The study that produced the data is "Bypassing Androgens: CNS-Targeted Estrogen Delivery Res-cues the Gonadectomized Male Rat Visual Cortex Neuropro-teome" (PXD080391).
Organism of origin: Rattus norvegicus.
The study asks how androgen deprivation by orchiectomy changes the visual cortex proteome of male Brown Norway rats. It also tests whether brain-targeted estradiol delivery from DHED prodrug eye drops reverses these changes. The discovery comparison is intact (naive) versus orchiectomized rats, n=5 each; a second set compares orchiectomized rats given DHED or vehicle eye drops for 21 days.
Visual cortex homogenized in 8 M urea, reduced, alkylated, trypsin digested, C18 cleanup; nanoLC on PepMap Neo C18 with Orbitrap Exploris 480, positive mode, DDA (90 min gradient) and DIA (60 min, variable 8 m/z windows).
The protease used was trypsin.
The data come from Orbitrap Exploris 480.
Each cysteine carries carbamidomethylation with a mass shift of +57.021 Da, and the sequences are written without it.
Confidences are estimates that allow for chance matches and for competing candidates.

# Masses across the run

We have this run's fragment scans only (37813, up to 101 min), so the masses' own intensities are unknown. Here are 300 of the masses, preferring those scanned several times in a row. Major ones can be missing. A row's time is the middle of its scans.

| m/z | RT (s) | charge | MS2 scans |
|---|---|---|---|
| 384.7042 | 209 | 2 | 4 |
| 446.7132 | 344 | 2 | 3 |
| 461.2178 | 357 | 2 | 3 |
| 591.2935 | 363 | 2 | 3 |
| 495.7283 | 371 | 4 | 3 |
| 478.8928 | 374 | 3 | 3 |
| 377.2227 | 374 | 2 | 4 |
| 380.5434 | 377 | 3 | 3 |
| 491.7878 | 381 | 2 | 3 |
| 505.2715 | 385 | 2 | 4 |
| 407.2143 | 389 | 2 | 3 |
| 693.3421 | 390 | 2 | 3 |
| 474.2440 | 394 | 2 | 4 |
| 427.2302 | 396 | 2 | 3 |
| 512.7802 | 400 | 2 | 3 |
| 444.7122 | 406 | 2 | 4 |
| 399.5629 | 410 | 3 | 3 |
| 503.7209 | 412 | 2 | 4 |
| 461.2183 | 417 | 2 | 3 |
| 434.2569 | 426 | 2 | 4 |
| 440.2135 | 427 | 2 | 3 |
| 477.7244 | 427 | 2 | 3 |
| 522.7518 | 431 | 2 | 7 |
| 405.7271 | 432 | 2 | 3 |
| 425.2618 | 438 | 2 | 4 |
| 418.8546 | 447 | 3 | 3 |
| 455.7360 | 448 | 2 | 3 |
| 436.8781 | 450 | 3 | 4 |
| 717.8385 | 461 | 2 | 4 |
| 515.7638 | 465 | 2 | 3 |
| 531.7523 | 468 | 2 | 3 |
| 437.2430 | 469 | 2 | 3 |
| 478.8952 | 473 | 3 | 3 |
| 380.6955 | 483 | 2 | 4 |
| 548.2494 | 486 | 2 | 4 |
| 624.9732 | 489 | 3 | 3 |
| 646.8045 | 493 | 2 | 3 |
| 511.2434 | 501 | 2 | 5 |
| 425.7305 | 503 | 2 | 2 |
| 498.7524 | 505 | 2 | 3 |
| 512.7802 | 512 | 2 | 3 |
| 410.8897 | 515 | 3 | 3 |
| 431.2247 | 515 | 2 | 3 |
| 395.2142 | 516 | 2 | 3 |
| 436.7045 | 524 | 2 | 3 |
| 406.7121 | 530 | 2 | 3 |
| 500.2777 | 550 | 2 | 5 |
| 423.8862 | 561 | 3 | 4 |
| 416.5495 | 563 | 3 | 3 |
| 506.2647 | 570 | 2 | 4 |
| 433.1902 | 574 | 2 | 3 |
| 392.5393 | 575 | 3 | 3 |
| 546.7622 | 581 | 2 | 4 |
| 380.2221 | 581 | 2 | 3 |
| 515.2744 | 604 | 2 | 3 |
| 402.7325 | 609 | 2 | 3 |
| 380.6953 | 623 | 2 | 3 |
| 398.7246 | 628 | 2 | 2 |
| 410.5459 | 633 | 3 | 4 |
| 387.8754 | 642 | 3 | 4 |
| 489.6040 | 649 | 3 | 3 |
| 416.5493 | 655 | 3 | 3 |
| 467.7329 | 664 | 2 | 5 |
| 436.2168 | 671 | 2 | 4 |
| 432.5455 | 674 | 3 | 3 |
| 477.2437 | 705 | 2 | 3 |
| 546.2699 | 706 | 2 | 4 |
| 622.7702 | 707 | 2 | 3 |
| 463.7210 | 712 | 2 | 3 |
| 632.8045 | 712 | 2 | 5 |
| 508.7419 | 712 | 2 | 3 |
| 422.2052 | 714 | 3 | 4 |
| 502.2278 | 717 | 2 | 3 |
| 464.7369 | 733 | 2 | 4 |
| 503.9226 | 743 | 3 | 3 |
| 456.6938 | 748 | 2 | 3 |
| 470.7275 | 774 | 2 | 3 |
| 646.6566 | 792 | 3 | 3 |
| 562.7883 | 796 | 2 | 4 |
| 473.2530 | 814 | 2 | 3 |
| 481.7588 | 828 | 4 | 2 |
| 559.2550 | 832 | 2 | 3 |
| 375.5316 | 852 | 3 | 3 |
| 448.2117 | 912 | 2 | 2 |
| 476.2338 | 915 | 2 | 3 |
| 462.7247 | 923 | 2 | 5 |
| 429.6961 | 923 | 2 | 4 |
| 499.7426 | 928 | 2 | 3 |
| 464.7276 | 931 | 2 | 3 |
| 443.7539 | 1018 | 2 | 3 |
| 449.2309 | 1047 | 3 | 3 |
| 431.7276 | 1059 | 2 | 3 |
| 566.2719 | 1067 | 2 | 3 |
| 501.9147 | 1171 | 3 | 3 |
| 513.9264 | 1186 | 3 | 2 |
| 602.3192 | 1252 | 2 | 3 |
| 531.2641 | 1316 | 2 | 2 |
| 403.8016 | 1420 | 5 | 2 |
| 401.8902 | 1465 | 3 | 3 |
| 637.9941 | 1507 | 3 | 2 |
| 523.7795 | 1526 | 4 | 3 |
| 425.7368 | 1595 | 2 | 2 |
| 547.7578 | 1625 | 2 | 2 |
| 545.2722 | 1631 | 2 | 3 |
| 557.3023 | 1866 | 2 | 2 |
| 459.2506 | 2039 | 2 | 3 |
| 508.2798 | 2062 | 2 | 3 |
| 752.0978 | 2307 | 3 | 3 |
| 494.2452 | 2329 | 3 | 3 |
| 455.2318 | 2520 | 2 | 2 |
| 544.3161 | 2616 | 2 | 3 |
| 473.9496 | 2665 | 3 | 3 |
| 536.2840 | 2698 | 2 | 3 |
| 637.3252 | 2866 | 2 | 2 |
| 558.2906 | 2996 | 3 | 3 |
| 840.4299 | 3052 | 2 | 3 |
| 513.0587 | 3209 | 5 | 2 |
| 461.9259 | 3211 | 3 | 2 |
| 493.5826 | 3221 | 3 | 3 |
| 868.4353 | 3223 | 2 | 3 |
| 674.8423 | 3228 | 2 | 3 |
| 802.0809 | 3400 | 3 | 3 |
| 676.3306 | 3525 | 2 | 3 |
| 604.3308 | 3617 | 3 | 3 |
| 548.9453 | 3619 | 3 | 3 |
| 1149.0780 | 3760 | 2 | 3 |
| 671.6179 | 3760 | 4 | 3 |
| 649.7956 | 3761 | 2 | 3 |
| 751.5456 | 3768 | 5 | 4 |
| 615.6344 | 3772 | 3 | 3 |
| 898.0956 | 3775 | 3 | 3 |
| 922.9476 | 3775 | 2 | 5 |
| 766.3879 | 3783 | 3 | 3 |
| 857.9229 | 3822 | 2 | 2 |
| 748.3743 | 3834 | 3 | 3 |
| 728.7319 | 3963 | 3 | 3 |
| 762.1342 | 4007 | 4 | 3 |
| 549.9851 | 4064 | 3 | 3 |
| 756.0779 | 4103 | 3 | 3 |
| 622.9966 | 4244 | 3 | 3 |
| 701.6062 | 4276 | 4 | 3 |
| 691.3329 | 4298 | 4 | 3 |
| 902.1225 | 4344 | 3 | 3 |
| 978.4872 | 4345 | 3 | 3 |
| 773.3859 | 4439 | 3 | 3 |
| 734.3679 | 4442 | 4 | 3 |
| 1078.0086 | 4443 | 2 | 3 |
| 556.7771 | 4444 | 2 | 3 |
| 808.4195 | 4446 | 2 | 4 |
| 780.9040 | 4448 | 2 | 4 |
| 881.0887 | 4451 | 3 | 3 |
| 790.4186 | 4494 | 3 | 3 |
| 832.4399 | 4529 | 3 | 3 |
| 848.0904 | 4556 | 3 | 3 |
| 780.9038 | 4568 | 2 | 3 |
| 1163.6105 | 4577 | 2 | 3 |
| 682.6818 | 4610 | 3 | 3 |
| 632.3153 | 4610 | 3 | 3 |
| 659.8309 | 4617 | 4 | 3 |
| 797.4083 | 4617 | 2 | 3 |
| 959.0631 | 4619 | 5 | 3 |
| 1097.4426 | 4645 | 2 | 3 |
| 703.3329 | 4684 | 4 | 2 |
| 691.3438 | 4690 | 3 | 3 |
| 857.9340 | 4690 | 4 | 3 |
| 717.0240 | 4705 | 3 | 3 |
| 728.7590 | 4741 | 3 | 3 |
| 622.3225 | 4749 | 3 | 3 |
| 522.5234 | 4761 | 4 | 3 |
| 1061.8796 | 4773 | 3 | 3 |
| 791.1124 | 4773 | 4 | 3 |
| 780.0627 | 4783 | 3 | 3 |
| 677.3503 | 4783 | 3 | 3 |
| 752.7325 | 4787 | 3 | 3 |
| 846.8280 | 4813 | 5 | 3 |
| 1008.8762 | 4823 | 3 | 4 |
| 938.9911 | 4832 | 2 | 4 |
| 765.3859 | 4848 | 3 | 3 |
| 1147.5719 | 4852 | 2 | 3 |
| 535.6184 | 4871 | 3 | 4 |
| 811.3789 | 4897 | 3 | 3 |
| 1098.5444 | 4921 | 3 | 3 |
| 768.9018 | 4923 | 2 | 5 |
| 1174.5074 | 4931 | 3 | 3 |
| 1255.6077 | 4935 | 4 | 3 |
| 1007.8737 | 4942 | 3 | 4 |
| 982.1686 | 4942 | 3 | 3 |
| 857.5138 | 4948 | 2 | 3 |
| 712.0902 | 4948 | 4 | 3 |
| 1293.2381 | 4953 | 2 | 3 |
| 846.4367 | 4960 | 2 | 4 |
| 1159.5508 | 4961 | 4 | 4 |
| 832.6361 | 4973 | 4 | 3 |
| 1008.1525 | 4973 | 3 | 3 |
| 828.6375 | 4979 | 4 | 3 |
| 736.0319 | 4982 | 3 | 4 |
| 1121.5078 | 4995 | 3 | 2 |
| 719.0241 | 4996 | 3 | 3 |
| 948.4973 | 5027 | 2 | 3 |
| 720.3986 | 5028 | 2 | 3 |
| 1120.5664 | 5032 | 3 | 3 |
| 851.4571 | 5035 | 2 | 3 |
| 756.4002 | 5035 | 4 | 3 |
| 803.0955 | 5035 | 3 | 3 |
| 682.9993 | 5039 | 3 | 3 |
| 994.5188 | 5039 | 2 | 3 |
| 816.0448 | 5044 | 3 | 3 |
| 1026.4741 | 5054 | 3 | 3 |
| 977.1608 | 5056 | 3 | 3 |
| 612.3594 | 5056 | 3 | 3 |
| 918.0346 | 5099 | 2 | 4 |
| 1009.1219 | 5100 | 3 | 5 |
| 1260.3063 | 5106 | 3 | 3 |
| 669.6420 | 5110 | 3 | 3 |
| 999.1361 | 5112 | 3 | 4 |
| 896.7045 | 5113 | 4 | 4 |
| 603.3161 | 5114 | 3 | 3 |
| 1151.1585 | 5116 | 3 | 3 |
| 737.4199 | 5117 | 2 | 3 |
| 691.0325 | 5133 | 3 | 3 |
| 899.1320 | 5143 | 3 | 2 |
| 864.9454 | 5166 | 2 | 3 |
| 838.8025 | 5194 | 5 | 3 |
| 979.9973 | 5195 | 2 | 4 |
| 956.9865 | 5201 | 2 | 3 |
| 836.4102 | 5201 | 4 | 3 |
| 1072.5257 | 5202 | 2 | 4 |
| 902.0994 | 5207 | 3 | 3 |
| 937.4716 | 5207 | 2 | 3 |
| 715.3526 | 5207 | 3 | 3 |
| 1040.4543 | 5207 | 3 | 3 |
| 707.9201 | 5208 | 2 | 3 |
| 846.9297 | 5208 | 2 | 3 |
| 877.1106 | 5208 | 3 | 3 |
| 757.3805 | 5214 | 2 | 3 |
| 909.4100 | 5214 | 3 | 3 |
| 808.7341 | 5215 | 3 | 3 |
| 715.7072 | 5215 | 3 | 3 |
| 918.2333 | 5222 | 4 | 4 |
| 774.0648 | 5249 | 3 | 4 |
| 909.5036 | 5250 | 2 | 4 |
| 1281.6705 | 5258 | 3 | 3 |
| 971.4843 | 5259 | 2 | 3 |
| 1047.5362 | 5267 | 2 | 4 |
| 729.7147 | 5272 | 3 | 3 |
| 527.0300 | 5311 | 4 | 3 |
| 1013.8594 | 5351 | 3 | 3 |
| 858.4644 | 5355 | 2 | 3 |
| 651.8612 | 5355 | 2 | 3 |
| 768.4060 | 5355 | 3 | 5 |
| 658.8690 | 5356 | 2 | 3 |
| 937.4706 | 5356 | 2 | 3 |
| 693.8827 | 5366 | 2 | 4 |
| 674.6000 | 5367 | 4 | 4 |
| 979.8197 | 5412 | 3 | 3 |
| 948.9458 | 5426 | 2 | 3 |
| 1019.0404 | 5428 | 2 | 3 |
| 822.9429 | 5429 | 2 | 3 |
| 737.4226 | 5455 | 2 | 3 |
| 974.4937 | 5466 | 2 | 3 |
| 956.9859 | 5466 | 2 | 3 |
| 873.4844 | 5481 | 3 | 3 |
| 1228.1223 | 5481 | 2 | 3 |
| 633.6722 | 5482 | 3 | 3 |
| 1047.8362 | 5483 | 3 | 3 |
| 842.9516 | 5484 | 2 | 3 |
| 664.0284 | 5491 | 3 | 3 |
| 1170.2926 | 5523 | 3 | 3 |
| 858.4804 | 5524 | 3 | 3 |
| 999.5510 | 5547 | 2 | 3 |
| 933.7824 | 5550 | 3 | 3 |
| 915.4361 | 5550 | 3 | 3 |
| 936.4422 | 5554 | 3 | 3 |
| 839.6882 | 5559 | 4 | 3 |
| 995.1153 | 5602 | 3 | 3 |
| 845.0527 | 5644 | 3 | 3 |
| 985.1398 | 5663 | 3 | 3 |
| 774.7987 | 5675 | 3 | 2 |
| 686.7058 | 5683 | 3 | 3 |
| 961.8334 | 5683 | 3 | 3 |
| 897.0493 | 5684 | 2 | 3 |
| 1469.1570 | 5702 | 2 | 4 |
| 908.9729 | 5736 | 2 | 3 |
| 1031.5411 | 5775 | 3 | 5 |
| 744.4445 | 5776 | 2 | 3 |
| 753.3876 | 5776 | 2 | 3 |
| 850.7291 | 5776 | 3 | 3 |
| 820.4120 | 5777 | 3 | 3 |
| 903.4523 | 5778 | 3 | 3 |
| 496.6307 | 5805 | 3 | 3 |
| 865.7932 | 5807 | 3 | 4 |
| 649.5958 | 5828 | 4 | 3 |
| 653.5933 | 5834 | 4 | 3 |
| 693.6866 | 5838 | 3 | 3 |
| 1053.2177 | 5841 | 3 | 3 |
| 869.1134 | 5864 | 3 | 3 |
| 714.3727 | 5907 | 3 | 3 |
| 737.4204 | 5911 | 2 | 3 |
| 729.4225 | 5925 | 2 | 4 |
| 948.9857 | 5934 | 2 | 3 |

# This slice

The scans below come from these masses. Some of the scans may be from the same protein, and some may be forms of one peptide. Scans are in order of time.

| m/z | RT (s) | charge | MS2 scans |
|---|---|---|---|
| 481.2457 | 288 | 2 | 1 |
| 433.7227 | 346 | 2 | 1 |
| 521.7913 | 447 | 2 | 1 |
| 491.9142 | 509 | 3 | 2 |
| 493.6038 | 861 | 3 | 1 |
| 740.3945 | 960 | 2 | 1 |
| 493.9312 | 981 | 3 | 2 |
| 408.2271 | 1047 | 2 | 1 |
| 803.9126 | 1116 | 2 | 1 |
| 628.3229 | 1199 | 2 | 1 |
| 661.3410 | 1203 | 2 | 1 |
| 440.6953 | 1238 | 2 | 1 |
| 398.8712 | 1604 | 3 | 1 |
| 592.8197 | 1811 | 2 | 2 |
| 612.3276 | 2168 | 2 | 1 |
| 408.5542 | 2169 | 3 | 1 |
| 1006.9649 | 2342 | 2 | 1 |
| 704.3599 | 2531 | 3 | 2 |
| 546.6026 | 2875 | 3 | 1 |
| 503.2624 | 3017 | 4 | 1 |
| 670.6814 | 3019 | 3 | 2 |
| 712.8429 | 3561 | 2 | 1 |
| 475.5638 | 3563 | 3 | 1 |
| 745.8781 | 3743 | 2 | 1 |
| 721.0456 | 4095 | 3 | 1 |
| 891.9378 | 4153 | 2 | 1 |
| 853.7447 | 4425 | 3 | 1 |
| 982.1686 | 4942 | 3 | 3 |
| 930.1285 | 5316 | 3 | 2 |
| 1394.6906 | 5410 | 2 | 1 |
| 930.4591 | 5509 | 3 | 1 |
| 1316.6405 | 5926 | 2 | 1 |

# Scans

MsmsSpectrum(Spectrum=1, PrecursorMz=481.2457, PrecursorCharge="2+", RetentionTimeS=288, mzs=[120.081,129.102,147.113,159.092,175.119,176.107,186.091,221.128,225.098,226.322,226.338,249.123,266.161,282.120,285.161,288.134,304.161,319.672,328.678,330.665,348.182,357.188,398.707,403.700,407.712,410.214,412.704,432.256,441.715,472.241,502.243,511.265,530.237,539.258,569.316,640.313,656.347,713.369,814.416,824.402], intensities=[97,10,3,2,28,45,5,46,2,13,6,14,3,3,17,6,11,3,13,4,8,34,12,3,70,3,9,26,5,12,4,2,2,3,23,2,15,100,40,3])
Labelled peaks: 175.119 is y(1), 304.161 is y(2), 432.256 is y(3), 569.316 is y(4), 285.161 is y(4) 2+, 656.347 is y(5), 328.678 is y(5) 2+, 713.369 is y(6), 357.188 is y(6) 2+, 814.416 is y(7), 407.712 is y(7) 2+, 249.123 is b(2), 530.237 is b(5), 319.672 is y(5)-H2O 2+, 348.182 is y(6)-H2O 2+, 398.707 is y(7)-H2O 2+, 288.134 is b(3)-H2O, 221.128 is a(2), 502.243 is a(5), 472.241 is precursor-H2O 2+, 225.098 is int. SH, 266.161 is int. HK, 282.120 is int. GSH, 410.214 is int. GSHK, 120.081 is Imm-F
Peptide: FTGSHKER
How sure: 99%

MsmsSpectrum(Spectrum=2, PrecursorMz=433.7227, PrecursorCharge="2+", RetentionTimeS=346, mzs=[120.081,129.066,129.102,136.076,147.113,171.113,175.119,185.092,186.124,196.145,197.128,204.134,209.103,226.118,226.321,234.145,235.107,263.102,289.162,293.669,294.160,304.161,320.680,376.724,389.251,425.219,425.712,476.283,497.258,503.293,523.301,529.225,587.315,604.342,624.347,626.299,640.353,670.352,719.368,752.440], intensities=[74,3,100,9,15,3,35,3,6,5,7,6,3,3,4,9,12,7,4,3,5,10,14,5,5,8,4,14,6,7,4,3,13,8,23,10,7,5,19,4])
Labelled peaks: 147.113 is y(1), 204.134 is y(2), 389.251 is y(4), 476.283 is y(5), 604.342 is y(6), 719.368 is y(7), 263.102 is b(2), 129.102 is y(1)-H2O, 186.124 is y(2)-H2O, 587.315 is y(6)-NH3, 293.669 is y(6)-H2O 2+, 294.160 is y(6)-NH3 2+, 235.107 is a(2), 120.081 is Imm-F
Peptide: FDQSGKGK
How sure: 99%

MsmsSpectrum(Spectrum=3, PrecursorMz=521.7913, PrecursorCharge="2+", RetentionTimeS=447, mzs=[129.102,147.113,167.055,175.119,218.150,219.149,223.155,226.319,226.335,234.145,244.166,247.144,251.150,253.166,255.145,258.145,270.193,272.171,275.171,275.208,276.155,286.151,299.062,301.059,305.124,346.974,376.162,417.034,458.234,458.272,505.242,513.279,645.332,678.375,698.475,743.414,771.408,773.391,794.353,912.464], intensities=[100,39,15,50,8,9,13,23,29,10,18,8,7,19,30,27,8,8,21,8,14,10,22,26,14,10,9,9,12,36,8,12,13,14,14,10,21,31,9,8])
Labelled peaks: 175.119 is y(1), 272.171 is y(2), 645.332 is y(6), 773.391 is y(7), 270.193 is b(2), 771.408 is b(7), 255.145 is y(2)-NH3, 912.464 is y(8)-NH3, 253.166 is b(2)-NH3, 743.414 is a(7), 513.279 is precursor-NH3 2+
Peptide: IRQASSQPR
How sure: 99%

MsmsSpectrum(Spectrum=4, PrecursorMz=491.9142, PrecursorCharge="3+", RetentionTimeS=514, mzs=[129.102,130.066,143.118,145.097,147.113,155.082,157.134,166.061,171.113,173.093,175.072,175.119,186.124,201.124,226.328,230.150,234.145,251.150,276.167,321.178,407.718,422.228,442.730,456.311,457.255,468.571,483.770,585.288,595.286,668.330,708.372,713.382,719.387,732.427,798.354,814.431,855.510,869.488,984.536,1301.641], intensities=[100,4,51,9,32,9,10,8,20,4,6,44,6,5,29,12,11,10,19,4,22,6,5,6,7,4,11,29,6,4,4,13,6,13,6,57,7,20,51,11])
Labelled peaks: 147.113 is y(1), 234.145 is y(2), 719.387 is y(6), 1301.641 is y(11), 173.093 is b(2), 129.102 is y(1)-H2O, 155.082 is b(2)-H2O, 145.097 is a(2)
Peptide: ATGKEMHGKNWSK
How sure: 90%
Further peaks fit a co-eluting peptide: IHETNLKK (2+, m/z 491.79): 251.150 is b(2), 595.286 is b(5), 708.372 is b(6), 732.427 is y(6), 869.488 is y(7)

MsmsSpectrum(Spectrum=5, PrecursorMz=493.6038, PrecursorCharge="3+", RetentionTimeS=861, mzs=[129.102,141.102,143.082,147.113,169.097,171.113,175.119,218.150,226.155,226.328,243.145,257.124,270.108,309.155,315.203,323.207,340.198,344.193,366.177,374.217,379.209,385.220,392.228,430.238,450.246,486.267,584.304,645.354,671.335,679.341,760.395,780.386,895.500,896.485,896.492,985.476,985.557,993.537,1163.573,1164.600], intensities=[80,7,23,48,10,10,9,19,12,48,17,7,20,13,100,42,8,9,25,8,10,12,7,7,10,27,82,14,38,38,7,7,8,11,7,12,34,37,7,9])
Labelled peaks: 147.113 is y(1), 218.150 is y(2), 315.203 is y(3), 584.304 is y(6), 671.335 is y(7), 896.485 is y(9), 993.537 is y(10), 143.082 is b(2), 257.124 is b(3), 385.220 is b(4), 486.267 is b(5), 895.500 is b(9), 1164.600 is b(12), 129.102 is y(1)-H2O, 141.102 is int. PA-CO, 169.097 is int. PA, 226.155 is int. PK, 243.145 is int. NK, 270.108 is int. PGD, 323.207 is int. PPK, 344.193 is int. NKT
Peptide: AANKTPPKSPGDPAK
How sure: 99%

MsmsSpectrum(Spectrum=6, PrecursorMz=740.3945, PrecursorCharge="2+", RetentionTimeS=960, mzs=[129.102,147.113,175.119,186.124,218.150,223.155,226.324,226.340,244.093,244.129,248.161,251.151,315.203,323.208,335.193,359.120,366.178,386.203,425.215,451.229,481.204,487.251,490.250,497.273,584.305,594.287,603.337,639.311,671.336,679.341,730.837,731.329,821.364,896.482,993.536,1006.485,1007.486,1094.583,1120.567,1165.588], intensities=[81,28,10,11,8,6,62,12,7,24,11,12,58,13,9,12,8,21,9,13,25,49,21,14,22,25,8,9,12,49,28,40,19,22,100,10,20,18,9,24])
Against scan 5, the neutral mass is about 0.98 Da heavier. The peaks in common include scan 5's y(1), y(2), y(3) and y(7). Moved by the same mass: that scan's b(4) to 386.203, b(5) to 487.251, b(9) to 896.482, b(12) to 1165.588.
Labelled peaks: 147.113 is y(1), 218.150 is y(2), 315.203 is y(3), 671.336 is y(7), 1094.583 is y(11), 386.203 is b(4), 487.251 is b(5), 584.305 is b(6), 896.482 is b(9), 993.536 is b(10), 497.273 is b(10) 2+, 1165.588 is b(12), 129.102 is y(1)-H2O, 244.129 is int. N(deam)K, 323.208 is int. PPK
Peptide: AAN(deam)KTPPKSPGDPAK
How sure: 90%

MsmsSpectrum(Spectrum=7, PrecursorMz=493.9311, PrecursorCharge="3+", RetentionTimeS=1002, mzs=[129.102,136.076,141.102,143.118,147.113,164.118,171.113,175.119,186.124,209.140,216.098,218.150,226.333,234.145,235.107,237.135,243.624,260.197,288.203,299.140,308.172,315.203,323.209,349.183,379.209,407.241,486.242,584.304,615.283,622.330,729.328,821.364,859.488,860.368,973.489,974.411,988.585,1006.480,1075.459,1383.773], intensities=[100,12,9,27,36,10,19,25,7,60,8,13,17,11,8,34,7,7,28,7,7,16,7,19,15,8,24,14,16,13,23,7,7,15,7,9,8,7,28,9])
Same neutral mass as scan 6, at another charge. The peaks in common include that scan's b(6), y(1), y(2) and y(3).
Labelled peaks: 147.113 is y(1), 218.150 is y(2), 315.203 is y(3), 584.304 is b(6), 129.102 is y(1)-H2O
Peptide: AAN(deam)KTPPKSPGDPAK
How sure: 60%
Alternative assignments: something else, probability 40%

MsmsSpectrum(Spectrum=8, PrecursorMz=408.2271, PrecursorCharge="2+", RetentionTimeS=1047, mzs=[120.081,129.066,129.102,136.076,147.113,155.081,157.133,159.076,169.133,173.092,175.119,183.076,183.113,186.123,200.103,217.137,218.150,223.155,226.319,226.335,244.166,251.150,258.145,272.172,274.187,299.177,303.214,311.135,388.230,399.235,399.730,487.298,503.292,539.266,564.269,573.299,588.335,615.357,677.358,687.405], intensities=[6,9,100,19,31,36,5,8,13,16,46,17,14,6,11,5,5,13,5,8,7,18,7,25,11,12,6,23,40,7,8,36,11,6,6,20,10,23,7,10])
Labelled peaks: 175.119 is y(1), 615.357 is y(6), 183.076 is b(2)-H2O, 173.092 is a(2)
Peptide: EAGRGLGR
How sure: 50%
Alternative assignments: AEGNRLR, probability 10%; something else, probability 40%
Another sequence also explains some of the peaks.

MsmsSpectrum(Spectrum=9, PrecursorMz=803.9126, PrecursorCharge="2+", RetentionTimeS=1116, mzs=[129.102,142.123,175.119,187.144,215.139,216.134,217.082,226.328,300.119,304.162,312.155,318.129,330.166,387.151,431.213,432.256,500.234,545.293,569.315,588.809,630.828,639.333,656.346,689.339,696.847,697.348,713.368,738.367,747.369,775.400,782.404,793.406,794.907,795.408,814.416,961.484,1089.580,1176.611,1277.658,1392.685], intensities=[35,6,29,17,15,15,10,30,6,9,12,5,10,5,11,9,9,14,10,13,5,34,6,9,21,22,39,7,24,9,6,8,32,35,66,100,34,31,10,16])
Against scan 1, this peptide measures about 645.33 Da heavier. Recurring here: that scan's y(1), y(2), y(3), y(4), y(5), y(6) and y(7).
Labelled peaks: 175.119 is y(1), 304.162 is y(2), 432.256 is y(3), 569.315 is y(4), 656.346 is y(5), 713.368 is y(6), 814.416 is y(7), 961.484 is y(8), 1089.580 is y(9), 545.293 is y(9) 2+, 1176.611 is y(10), 588.809 is y(10) 2+, 1277.658 is y(11), 639.333 is y(11) 2+, 1392.685 is y(12), 696.847 is y(12) 2+, 747.369 is y(13) 2+, 215.139 is b(2), 330.166 is b(3), 431.213 is b(4), 793.406 is b(7), 738.367 is y(13)-H2O 2+, 312.155 is b(3)-H2O, 500.234 is b(5)-H2O, 775.400 is b(7)-H2O, 187.144 is a(2), 794.907 is precursor-H2O 2+, 216.134 is int. SK, 217.082 is int. TD, 300.119 is int. TDT-H2O, 318.129 is int. TDT, 697.348 is y(12) 2+ 13C, 795.408 is precursor-H2O 2+ 13C
Peptide: LTDTSKFTGSHKER
How sure: 99%

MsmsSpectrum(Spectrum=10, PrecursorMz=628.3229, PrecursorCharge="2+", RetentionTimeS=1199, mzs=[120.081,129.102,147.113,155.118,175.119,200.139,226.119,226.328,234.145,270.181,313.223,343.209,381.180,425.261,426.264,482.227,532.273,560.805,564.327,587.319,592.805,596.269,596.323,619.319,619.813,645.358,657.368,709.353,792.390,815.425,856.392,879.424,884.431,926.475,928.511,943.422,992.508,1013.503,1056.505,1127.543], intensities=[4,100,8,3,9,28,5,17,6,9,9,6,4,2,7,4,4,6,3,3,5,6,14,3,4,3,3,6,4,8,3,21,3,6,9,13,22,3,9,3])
Labelled peaks: 147.113 is y(1), 234.145 is y(2), 381.180 is y(3), 482.227 is y(4), 596.269 is y(5), 709.353 is y(6), 856.392 is y(7), 943.422 is y(8), 1056.505 is y(9), 592.805 is y(10) 2+, 200.139 is b(2), 313.223 is b(3), 129.102 is y(1)-H2O, 532.273 is y(5)-CH4SO, 645.358 is y(6)-CH4SO, 792.390 is y(7)-CH4SO, 879.424 is y(8)-CH4SO, 992.508 is y(9)-CH4SO, 560.805 is y(10)-CH4SO 2+, 596.323 is precursor-CH4SO 2+, 619.319 is precursor-H2O 2+, 619.813 is precursor-NH3 2+
Peptide: AKLSM(ox)INTM(ox)SK
How sure: 99%

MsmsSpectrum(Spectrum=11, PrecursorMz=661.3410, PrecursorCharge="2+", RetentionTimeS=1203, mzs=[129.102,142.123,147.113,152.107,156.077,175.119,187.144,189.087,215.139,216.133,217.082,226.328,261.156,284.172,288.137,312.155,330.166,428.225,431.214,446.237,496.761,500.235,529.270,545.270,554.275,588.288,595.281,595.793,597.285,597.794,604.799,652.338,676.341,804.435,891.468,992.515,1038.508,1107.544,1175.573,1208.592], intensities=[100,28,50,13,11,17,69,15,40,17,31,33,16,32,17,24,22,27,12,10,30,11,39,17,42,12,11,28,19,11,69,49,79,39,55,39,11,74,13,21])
Against scan 9, the neutral mass is about 285.14 Da lighter. Recurring here: that scan's b(2), b(3) and b(4). Shifted by that mass: scan 9's y(3) to 147.113 (y(1) here), y(4) to 284.172 (y(2) here), y(6) to 428.225 (y(4) here), y(7) to 529.270 (y(5) here), y(8) to 676.341 (y(6) here).
Labelled peaks: 147.113 is y(1), 284.172 is y(2), 428.225 is y(4), 529.270 is y(5), 676.341 is y(6), 804.435 is y(7), 891.468 is y(8), 446.237 is y(8) 2+, 992.515 is y(9), 496.761 is y(9) 2+, 1107.544 is y(10), 554.275 is y(10) 2+, 1208.592 is y(11), 604.799 is y(11) 2+, 215.139 is b(2), 330.166 is b(3), 431.214 is b(4), 1038.508 is b(10), 1175.573 is b(11), 588.288 is b(11) 2+, 129.102 is y(1)-H2O, 545.270 is y(10)-H2O 2+, 595.793 is y(11)-H2O 2+, 312.155 is b(3)-H2O, 500.235 is b(5)-H2O, 187.144 is a(2), 652.338 is precursor-H2O 2+, 189.087 is int. TS, 216.133 is int. SK, 217.082 is int. TD
Peptide: LTDTSKFTGSHK
How sure: 99%

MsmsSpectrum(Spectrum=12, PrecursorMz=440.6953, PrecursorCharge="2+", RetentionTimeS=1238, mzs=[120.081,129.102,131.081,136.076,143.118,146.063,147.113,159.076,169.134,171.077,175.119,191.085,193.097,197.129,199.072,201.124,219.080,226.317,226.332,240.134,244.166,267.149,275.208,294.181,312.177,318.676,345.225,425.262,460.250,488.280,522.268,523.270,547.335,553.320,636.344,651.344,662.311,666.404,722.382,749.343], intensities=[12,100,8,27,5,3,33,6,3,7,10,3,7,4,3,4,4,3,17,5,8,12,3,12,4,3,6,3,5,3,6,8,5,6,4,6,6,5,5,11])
Labelled peaks: 175.119 is y(1), 345.225 is y(3), 460.250 is y(4), 662.311 is y(6), 749.343 is y(7), 219.080 is b(2), 191.085 is a(2)
Peptide: MSSDDGIR
How sure: 90%

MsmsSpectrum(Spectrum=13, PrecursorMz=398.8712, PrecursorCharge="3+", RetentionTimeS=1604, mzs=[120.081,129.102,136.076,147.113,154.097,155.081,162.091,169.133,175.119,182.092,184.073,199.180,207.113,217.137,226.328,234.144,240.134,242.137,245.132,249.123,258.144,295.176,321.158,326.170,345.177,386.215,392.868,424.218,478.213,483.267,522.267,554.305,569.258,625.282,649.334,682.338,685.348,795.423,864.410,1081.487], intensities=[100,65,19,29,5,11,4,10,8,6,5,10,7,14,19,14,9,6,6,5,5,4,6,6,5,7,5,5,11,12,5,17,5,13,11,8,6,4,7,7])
Labelled peaks: 147.113 is y(1), 234.144 is y(2), 478.213 is y(4), 625.282 is y(5), 129.102 is y(1)-H2O, 345.177 is y(3)-H2O, 864.410 is y(7)-H2O, 182.092 is b(2)-H2O, 295.176 is b(3)-H2O, 424.218 is b(4)-H2O, 392.868 is precursor-H2O 3+, 120.081 is Imm-F
Peptide: QALEKFDESK
How sure: 90%

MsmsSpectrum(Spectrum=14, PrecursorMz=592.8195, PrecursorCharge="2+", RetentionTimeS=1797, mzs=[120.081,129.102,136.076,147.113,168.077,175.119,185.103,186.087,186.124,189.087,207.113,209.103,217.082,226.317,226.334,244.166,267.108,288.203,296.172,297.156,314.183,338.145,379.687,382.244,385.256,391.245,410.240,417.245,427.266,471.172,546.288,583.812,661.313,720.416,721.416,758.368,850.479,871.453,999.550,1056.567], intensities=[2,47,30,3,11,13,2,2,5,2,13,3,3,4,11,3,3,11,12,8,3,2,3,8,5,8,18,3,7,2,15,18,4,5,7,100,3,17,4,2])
Labelled peaks: 175.119 is y(1), 288.203 is y(2), 417.245 is y(3), 546.288 is y(4), 661.313 is y(5), 758.368 is y(6), 379.687 is y(6) 2+, 871.453 is y(7), 999.550 is y(8), 1056.567 is y(9), 186.087 is b(2), 314.183 is b(3), 427.266 is b(4), 168.077 is b(2)-H2O, 296.172 is b(3)-H2O, 297.156 is b(3)-NH3, 410.240 is b(4)-NH3, 583.812 is precursor-H2O 2+, 186.124 is int. GK, 471.172 is int. PDEE
Peptide: QGKIPDEELR
How sure: 99%

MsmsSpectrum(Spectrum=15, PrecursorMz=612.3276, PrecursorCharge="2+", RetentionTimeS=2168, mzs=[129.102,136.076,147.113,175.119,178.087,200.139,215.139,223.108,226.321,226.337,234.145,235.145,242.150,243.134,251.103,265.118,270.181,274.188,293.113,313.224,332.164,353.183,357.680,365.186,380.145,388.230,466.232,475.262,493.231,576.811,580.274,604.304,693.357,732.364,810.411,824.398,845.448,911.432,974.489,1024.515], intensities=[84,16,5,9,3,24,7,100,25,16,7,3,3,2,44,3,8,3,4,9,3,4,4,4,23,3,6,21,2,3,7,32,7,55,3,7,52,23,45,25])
Against scan 10, this peptide measures about 31.99 Da lighter. Shared peaks include that scan's b(2), b(3), y(1) and y(2). Moved by the same mass, divided by the ion's charge: scan 10's y(7) to 824.398, y(8) to 911.432, y(9) to 1024.515, y(10) 2+ to 576.811.
Labelled peaks: 147.113 is y(1), 234.145 is y(2), 365.186 is y(3), 466.232 is y(4), 580.274 is y(5), 693.357 is y(6), 824.398 is y(7), 911.432 is y(8), 1024.515 is y(9), 576.811 is y(10) 2+, 200.139 is b(2), 313.224 is b(3), 129.102 is y(1)-H2O
Peptide: AKLSMINTMSK
How sure: 99%

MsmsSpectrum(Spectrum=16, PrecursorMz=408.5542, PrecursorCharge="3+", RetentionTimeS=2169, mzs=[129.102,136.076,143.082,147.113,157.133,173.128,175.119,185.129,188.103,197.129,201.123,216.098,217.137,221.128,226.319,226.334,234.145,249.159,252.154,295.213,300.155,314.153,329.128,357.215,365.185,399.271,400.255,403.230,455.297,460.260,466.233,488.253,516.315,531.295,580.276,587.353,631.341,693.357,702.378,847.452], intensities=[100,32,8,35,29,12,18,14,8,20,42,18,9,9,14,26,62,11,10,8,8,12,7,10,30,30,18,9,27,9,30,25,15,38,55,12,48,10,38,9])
Same neutral mass as scan 15, in a different charge state and at about the same time. Recurring here: scan 15's y(1), y(2), y(3), y(4), y(5) and y(6).
Labelled peaks: 147.113 is y(1), 234.145 is y(2), 365.185 is y(3), 466.233 is y(4), 580.276 is y(5), 693.357 is y(6), 400.255 is b(4), 531.295 is b(5), 129.102 is y(1)-H2O, 295.213 is b(3)-H2O, 460.260 is int. KLSM
Peptide: AKLSMINTMSK
How sure: 99%

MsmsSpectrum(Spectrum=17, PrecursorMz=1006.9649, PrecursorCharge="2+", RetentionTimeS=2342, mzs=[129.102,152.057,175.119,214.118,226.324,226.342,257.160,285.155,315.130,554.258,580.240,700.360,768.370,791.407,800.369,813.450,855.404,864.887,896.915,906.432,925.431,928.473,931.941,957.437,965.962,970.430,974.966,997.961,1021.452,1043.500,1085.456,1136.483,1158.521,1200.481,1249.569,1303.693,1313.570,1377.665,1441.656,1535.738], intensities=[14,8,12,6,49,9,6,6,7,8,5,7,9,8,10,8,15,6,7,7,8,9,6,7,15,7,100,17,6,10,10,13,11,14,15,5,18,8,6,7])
Labelled peaks: 175.119 is y(1), 580.240 is y(4), 855.404 is y(6), 970.430 is y(7), 1085.456 is y(8), 1200.481 is y(9), 1313.570 is y(10), 1441.656 is y(11), 800.369 is y(13) 2+, 864.887 is y(14) 2+, 957.437 is y(17) 2+, 214.118 is b(3), 285.155 is b(4), 700.360 is b(8), 813.450 is b(9), 928.473 is b(10), 1043.500 is b(11), 1158.521 is b(12), 791.407 is y(6)-CH4SO, 906.432 is y(7)-CH4SO, 1021.452 is y(8)-CH4SO, 1136.483 is y(9)-CH4SO, 1249.569 is y(10)-CH4SO, 1377.665 is y(11)-CH4SO, 1535.738 is y(13)-CH4SO, 768.370 is y(13)-CH4SO 2+, 925.431 is y(17)-CH4SO 2+, 554.258 is b(7)-H2O, 129.102 is a(2), 257.160 is a(4), 974.966 is precursor-CH4SO 2+, 997.961 is precursor-H2O 2+, 315.130 is int. GGAE
Peptide: VGGAEGTKLDDDFKEM(ox)ER
How sure: 98%

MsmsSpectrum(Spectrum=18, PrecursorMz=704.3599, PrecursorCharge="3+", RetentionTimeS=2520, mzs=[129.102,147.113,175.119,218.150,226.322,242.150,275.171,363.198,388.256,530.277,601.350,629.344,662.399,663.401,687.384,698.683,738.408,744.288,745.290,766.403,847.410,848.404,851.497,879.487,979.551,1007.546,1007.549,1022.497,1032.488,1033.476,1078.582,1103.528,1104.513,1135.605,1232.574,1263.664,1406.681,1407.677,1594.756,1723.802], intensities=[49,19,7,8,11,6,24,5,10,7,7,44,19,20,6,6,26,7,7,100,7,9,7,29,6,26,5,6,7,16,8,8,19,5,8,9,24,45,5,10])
Labelled peaks: none
Peptide: unknown

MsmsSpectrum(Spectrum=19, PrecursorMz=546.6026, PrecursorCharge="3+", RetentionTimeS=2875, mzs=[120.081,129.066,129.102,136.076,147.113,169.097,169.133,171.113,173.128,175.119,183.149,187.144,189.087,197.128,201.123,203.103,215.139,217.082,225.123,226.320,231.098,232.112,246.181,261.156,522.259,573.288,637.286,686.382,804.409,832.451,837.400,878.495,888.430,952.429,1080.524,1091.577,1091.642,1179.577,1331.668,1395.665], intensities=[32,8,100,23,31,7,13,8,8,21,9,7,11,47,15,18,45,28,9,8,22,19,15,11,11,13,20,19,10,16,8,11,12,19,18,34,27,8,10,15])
Labelled peaks: 147.113 is y(1), 246.181 is y(2), 522.259 is y(4), 637.286 is y(5), 837.400 is y(7), 952.429 is y(8), 1080.524 is y(9), 1395.665 is y(12), 888.430 is b(8), 129.102 is y(1)-H2O, 573.288 is y(5)-CH4SO, 1331.668 is y(12)-CH4SO, 225.123 is b(2)-H2O, 215.139 is a(2)
Peptide: ELSEVKDSLDM(ox)EVK
How sure: 99%

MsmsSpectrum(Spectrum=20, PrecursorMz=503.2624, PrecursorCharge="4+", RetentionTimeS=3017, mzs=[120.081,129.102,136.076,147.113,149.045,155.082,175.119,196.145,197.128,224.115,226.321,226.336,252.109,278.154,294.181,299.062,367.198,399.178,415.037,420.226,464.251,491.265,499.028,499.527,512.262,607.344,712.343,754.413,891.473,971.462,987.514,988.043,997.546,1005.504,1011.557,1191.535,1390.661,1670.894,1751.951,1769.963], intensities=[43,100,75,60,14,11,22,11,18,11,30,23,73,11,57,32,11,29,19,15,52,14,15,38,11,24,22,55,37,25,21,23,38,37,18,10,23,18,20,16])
Labelled peaks: 147.113 is y(1), 367.198 is y(3), 464.251 is y(4), 1011.557 is b(10), 129.102 is y(1)-H2O, 224.115 is y(4)-NH3 2+, 712.343 is y(13)-H2O 2+, 120.081 is b(3)-H2O 2+, 136.076 is Imm-Y
Peptide: GKAGRVDLVDESGYVPGYK
How sure: 60%
Alternative assignments: something else, probability 40%
Further peaks fit a co-eluting peptide: AKLAEQAERYDDMAAAMK (4+, m/z 503.75): 278.154 is y(2), 420.226 is y(4), 491.265 is y(5), 997.546 is b(9), 1390.661 is b(12)

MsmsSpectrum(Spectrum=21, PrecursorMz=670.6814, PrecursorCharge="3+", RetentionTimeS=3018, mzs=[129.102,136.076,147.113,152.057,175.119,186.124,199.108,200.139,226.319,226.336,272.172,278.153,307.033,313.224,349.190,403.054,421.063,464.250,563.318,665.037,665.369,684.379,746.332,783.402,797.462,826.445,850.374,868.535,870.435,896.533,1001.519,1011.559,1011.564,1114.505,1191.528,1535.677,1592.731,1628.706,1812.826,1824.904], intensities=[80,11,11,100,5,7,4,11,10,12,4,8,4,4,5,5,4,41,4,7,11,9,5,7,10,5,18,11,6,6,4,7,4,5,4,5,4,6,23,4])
Labelled peaks: 147.113 is y(1), 464.250 is y(4), 563.318 is y(5), 783.402 is y(7), 870.435 is y(8), 1114.505 is y(10), 1824.904 is y(17), 186.124 is b(2), 684.379 is b(7), 797.462 is b(8), 896.533 is b(9), 1011.559 is b(10), 129.102 is y(1)-H2O, 868.535 is a(9), 136.076 is Imm-Y
Peptide: GKAGRVDLVDESGYVPGYK
How sure: 99%
Further peaks fit a co-eluting peptide: AKLAEQAERYDDMAAAMK (3+, m/z 671.32): 200.139 is b(2), 278.153 is y(2), 313.224 is b(3), 349.190 is y(3), 1592.731 is b(14), 1628.706 is y(14), 1812.826 is y(16)

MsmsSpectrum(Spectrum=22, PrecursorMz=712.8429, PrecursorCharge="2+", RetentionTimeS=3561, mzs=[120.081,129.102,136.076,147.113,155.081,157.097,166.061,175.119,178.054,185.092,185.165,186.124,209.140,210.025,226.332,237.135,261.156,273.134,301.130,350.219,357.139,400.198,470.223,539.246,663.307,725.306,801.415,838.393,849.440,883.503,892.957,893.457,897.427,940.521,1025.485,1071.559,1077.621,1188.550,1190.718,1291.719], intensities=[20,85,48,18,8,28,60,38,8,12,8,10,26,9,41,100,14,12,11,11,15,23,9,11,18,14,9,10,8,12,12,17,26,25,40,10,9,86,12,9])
Labelled peaks: 175.119 is y(1), 897.427 is y(6), 1025.485 is y(7), 1188.550 is y(8), 663.307 is y(9) 2+, 237.135 is b(2), 400.198 is b(3), 209.140 is a(2), 273.134 is int. HY-CO, 301.130 is int. HY, 136.076 is Imm-Y
Peptide: VHYQWYLMER
How sure: 99%
Further peaks fit a co-eluting peptide: SPGQLQRPTGVAVHPSGDIIIADYDNK (4+, m/z 712.87): 147.113 is y(1), 185.092 is b(2), 261.156 is y(2), 539.246 is y(4), 725.306 is y(6), 838.393 is y(7), 1291.719 is b(13)

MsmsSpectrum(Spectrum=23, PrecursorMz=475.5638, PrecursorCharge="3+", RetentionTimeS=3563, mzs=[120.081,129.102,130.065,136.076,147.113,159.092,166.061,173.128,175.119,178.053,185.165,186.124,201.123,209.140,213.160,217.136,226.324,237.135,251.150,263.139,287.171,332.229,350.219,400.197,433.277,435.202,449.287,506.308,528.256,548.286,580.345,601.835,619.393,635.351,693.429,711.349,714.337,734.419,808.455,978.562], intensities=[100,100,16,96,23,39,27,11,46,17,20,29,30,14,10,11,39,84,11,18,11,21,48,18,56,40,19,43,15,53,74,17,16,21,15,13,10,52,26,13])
Same neutral mass as scan 22, in a different charge state and at about the same time. The peaks in common include that scan's b(2), b(3) and y(1).
Labelled peaks: 175.119 is y(1), 435.202 is y(3), 548.286 is y(4), 711.349 is y(5), 237.135 is b(2), 400.197 is b(3), 528.256 is b(4), 714.337 is b(5), 209.140 is a(2), 136.076 is Imm-Y, 159.092 is Imm-W
Peptide: VHYQWYLMER
How sure: 99%
Further peaks fit a co-eluting peptide: VHLVGIDIFTGKK (3+, m/z 476.29): 147.113 is y(1), 332.229 is y(3), 350.219 is b(3), 433.277 is y(4), 449.287 is b(4), 506.308 is b(5), 580.345 is y(5), 619.393 is b(6), 693.429 is y(6), 734.419 is b(7), 808.455 is y(7), 978.562 is y(9)

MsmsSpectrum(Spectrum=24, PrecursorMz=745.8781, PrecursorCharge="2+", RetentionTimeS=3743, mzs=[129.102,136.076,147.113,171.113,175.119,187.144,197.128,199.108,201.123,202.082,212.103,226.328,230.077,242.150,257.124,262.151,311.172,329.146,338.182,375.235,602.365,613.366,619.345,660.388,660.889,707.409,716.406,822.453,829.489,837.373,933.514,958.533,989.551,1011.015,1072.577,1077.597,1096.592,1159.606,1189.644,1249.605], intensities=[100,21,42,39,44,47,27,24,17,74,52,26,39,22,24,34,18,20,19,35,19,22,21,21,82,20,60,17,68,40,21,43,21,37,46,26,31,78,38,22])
Labelled peaks: 175.119 is y(1), 338.182 is y(2), 837.373 is y(7), 1249.605 is y(11), 242.150 is b(2), 136.076 is Imm-Y
Peptide: LQGIEIPEGTDYR
How sure: 85%
Alternative assignments: NDVTGALSNPEVFK, probability 5%
Another sequence also explains some of the peaks.

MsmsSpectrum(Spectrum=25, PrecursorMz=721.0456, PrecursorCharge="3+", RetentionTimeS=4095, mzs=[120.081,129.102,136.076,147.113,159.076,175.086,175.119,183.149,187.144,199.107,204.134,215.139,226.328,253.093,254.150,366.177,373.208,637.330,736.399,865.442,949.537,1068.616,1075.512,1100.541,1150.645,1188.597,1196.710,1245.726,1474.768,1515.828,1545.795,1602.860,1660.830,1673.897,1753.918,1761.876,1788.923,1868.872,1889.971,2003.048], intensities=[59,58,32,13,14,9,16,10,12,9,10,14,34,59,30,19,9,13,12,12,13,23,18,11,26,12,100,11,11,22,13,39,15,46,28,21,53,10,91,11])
Labelled peaks: 147.113 is y(1), 1196.710 is y(10), 1515.828 is y(13), 1602.860 is y(14), 1673.897 is y(15), 1788.923 is y(16), 1889.971 is y(17), 2003.048 is y(18), 159.076 is b(2), 373.208 is b(4), 129.102 is y(1)-H2O, 254.150 is b(3)-H2O, 187.144 is int. TI-CO, 215.139 is int. TI, 120.081 is Imm-F
Peptide: GTITDASGFDPLRDAEVLRK
How sure: 90%

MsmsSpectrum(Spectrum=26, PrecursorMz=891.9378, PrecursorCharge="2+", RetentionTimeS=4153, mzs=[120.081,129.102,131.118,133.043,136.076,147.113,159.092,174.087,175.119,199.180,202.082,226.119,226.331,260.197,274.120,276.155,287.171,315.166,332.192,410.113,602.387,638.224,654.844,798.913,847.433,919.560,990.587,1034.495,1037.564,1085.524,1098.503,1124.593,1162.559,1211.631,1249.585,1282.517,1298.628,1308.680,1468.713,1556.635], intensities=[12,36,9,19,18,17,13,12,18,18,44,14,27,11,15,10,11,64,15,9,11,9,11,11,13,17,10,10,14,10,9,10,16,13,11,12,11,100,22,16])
Labelled peaks: 147.113 is y(1), 260.197 is y(2), 602.387 is y(5), 1037.564 is y(9), 1124.593 is y(10), 1211.631 is y(11), 1308.680 is y(12), 654.844 is y(12) 2+, 1468.713 is y(13), 202.082 is b(2), 315.166 is b(3), 129.102 is y(1)-H2O, 174.087 is a(2), 287.171 is a(3), 274.120 is int. LC, 120.081 is Imm-F, 133.043 is Imm-C(cam)
Peptide: NSLCPSSSNSFTQLLK
How sure: 99%

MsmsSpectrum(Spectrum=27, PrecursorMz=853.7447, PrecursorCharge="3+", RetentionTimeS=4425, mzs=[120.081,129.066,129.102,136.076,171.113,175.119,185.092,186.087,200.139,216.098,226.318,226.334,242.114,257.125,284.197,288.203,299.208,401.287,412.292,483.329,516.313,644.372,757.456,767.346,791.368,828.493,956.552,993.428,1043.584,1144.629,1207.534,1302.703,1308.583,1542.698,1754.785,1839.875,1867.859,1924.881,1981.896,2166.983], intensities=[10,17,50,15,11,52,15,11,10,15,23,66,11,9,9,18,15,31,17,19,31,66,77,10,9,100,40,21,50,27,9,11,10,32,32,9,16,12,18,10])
Labelled peaks: 175.119 is y(1), 791.368 is y(6), 993.428 is y(8), 1207.534 is y(10), 1308.583 is y(11), 129.066 is b(2), 257.125 is b(3), 120.081 is Imm-F
Peptide: GAQATPIQHSFLTDVSDVQEMER
How sure: 90%
Further peaks fit a co-eluting peptide: KAVLASMDNENMHTPDIGGQGTTSQAIQDIIR (4+, m/z 853.67): 200.139 is b(2), 288.203 is y(2), 299.208 is b(3), 401.287 is y(3), 412.292 is b(4), 483.329 is b(5), 516.313 is y(4), 644.372 is y(5), 757.456 is y(6), 828.493 is y(7), 956.552 is y(8), 1043.584 is y(9), 1144.629 is y(10), 1302.703 is y(12), 1542.698 is b(14), 1754.785 is b(16), 1867.859 is b(17), 1924.881 is b(18), 2166.983 is b(21)

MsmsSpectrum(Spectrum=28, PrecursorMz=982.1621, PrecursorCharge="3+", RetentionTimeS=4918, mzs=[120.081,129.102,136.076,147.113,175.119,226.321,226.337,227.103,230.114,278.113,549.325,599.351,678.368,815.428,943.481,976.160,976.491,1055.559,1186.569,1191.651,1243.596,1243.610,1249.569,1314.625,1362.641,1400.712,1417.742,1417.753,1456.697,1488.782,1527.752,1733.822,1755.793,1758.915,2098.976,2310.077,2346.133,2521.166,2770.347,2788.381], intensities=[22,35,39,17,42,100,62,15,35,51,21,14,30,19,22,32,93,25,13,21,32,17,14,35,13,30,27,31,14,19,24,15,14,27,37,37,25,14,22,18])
Labelled peaks: 175.119 is y(1), 549.325 is y(4), 678.368 is y(5), 1191.651 is y(10), 1417.742 is y(12), 1488.782 is y(13), 1758.915 is y(17), 2346.133 is y(23), 2788.381 is y(27), 599.351 is b(5), 815.428 is b(7), 943.481 is b(9), 1186.569 is b(11), 1243.596 is b(12), 1314.625 is b(13), 1456.697 is b(15), 1527.752 is b(16), 2770.347 is b(27), 1400.712 is y(12)-NH3, 976.160 is precursor-H2O 3+, 976.491 is precursor-NH3 3+, 227.103 is int. PE, 120.081 is Imm-F
Peptide: RLSLESEGANEGAAAAPELSALEEAFRR
How sure: 90%

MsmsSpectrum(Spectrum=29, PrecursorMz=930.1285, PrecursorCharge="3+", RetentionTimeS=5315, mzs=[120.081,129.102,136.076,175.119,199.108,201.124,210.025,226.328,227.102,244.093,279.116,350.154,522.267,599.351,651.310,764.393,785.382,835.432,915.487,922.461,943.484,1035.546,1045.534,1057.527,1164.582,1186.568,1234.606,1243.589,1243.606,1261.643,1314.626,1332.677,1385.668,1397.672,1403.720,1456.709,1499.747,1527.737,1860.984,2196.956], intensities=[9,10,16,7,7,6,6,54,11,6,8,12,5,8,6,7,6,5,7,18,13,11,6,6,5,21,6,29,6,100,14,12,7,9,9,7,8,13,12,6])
Relative to scan 28, the neutral mass is about 156.10 Da lighter. Shared peaks include scan 28's b(5), b(9), b(11), b(12), b(13), b(15), b(16) and y(1). Shifted by that mass: scan 28's y(5) to 522.267 (y(4) here), y(10) to 1035.546 (y(9) here), y(12) to 1261.643 (y(11) here), y(13) to 1332.677 (y(12) here).
Labelled peaks: 175.119 is y(1), 522.267 is y(4), 651.310 is y(5), 764.393 is y(6), 835.432 is y(7), 922.461 is y(8), 1035.546 is y(9), 1164.582 is y(10), 1261.643 is y(11), 1332.677 is y(12), 1403.720 is y(13), 599.351 is b(5), 943.484 is b(9), 1057.527 is b(10), 1186.568 is b(11), 1243.589 is b(12), 1314.626 is b(13), 1385.668 is b(14), 1456.709 is b(15), 1527.737 is b(16), 1499.747 is a(16), 199.108 is int. PE-CO, 201.124 is int. LS, 227.102 is int. PE, 244.093 is int. NE, 120.081 is Imm-F
Peptide: RLSLESEGANEGAAAAPELSALEEAFR
How sure: 99%
Further peaks fit a co-eluting peptide: MFAIYDGFDGLANGQIK (2+, m/z 930.46): 279.116 is b(2), 350.154 is b(3), 915.487 is y(9), 1234.606 is y(12), 1397.672 is y(13)

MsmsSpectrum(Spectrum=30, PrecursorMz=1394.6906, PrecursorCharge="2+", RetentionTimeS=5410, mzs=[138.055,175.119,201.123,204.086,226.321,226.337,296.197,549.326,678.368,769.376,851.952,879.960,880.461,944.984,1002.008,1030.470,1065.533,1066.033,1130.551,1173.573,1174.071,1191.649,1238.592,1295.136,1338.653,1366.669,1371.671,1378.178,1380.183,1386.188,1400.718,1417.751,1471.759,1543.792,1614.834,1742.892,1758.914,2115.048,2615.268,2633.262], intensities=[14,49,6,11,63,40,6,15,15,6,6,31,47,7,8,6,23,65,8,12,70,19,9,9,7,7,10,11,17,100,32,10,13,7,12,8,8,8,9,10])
Compared with scan 28, the neutral mass is about 156.10 Da lighter. The peaks in common include that scan's y(1), y(4), y(5), y(10), y(12) and y(17). Shifted by that mass: scan 28's b(11) to 1030.470 (b(10) here).
Labelled peaks: 175.119 is y(1), 549.326 is y(4), 678.368 is y(5), 1191.649 is y(10), 1417.751 is y(12), 1758.914 is y(17), 879.960 is y(17) 2+, 1065.533 is y(21) 2+, 1173.573 is y(23) 2+, 201.123 is b(2), 1030.470 is b(10), 1400.718 is y(12)-NH3, 1471.759 is y(13)-NH3, 296.197 is b(3)-H2O, 769.376 is b(8)-H2O, 1386.188 is precursor-NH3 2+, 880.461 is y(17) 2+ 13C
Peptide: LSLESEGANEGAAAAPELSALEEAFRR
How sure: 90%

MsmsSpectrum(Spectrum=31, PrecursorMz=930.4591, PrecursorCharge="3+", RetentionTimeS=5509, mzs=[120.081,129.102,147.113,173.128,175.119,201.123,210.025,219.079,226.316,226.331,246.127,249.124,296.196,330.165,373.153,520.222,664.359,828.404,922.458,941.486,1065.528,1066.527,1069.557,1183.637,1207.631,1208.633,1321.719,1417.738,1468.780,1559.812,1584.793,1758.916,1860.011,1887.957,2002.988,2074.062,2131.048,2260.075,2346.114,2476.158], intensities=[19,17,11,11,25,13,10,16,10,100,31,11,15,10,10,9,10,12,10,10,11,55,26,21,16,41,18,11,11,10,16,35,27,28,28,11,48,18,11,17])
Labelled peaks: 175.119 is y(1), 1417.738 is y(12), 1559.812 is y(14), 1758.916 is y(17), 1887.957 is y(18), 1065.528 is y(21) 2+, 2346.114 is y(23), 201.123 is b(2), 296.196 is b(3)-H2O, 173.128 is a(2), 330.165 is int. SLE, 120.081 is Imm-F
Peptide: LSLESEGANEGAAAAPELSALEEAFRR via the M+1 peak
How sure: 50%
Alternative assignments: LSLESEGAN(deam)EGAAAAPELSALEEAFRR, probability 20%; something else, probability 30%
A deamidated peptide is hard to tell from a heavier isotope of the unmodified one.

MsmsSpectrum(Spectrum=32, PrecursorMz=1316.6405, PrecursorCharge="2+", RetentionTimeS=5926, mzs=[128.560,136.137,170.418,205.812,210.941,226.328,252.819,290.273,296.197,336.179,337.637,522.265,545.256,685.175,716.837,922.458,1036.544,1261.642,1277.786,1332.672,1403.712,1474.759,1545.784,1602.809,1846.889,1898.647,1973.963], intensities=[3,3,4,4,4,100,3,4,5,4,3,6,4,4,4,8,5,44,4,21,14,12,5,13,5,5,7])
Against scan 29, this peptide measures about 156.10 Da lighter. Shared peaks include that scan's y(4), y(8), y(11), y(12) and y(13).
Labelled peaks: 522.265 is y(4), 922.458 is y(8), 1261.642 is y(11), 1332.672 is y(12), 1403.712 is y(13), 1474.759 is y(14), 1545.784 is y(15), 1602.809 is y(16), 1973.963 is y(20), 296.197 is b(3)-H2O
Peptide: LSLESEGANEGAAAAPELSALEEAFR
How sure: 90%

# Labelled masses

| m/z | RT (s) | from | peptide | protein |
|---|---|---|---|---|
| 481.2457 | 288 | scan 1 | FTGSHKER | Tppp |
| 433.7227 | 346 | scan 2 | FDQSGKGK | Tppp |
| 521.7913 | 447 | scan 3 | IRQASSQPR | Sh3gl2 |
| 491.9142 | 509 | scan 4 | ATGKEMHGKNWSK | Tppp |
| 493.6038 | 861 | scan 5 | AANKTPPKSPGDPAK | Tppp |
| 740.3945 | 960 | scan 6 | AAN(deam)KTPPKSPGDPAK | Tppp |
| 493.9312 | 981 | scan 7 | AAN(deam)KTPPKSPGDPAK (uncertain) | Tppp, if the peptide is right |
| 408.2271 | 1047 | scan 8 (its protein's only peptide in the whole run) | EAGRGLGR (uncertain) | Mcm2, if the peptide is right (rests on one peptide) |
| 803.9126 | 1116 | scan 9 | LTDTSKFTGSHKER | Tppp |
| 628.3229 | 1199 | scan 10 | AKLSM(ox)INTM(ox)SK | Sh3gl2 |
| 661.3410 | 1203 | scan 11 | LTDTSKFTGSHK | Tppp |
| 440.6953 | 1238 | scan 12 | MSSDDGIR | Sntb1 |
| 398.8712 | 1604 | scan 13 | QALEKFDESK | Sh3gl2 |
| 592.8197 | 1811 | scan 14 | QGKIPDEELR | Sh3gl2 (or a close relative) |
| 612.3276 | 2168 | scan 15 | AKLSMINTMSK | Sh3gl2 |
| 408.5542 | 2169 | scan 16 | AKLSMINTMSK | Sh3gl2 |
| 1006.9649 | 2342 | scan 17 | VGGAEGTKLDDDFKEM(ox)ER | Sh3gl2 |
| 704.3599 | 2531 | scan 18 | unassigned | - |
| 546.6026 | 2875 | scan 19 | ELSEVKDSLDM(ox)EVK | Sh3gl2 |
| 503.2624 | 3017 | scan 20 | GKAGRVDLVDESGYVPGYK (uncertain) | Tppp, if the peptide is right |
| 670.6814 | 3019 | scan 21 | GKAGRVDLVDESGYVPGYK | Tppp |
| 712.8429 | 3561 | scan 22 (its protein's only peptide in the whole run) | VHYQWYLMER | NADH dehydrogenase [ubiquinone] 1 alpha subcomplex subunit 1 (A6JMH9) (rests on one peptide) |
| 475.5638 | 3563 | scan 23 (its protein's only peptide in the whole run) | VHYQWYLMER | NADH dehydrogenase [ubiquinone] 1 alpha subcomplex subunit 1 (A6JMH9) (rests on one peptide) |
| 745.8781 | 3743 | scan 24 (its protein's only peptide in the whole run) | LQGIEIPEGTDYR | Hscb (rests on one peptide) |
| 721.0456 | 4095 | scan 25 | GTITDASGFDPLRDAEVLRK | Anxa11 |
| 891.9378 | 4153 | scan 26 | NSLCPSSSNSFTQLLK | 26 kDa cell surface protein TAPA-1 (A6HYA2) |
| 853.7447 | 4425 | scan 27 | GAQATPIQHSFLTDVSDVQEMER | Ccdc28a |
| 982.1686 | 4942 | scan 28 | RLSLESEGANEGAAAAPELSALEEAFRR | Tppp |
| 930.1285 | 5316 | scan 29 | RLSLESEGANEGAAAAPELSALEEAFR | Tppp |
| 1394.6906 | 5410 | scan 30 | LSLESEGANEGAAAAPELSALEEAFRR | Tppp |
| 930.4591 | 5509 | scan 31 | LSLESEGANEGAAAAPELSALEEAFRR via the M+1 peak (uncertain) | Tppp, if the peptide is right |
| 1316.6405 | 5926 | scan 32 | LSLESEGANEGAAAAPELSALEEAFR | Tppp |

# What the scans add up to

- Scans 1, 2, 4, 5, 6, 9, 11, 21, 28, 29, 30 and 32: 11 peptides of Tubulin polymerization-promoting protein (Tppp, D3ZQL7). These scans cover residues 11-25, 29-56, 65-77 and 165-205 of its 218 residues. Scans 7, 20 and 31 may belong here too.
- Scans 3, 10, 13, 14, 15, 16, 17 and 19: 6 peptides of Endophilin-A1 (Sh3gl2, O35179). These scans cover residues 21-38, 66-76, 123-136, 175-194 and 244-252 of its 352 residues. 1 of the peptides could also come from a close relative.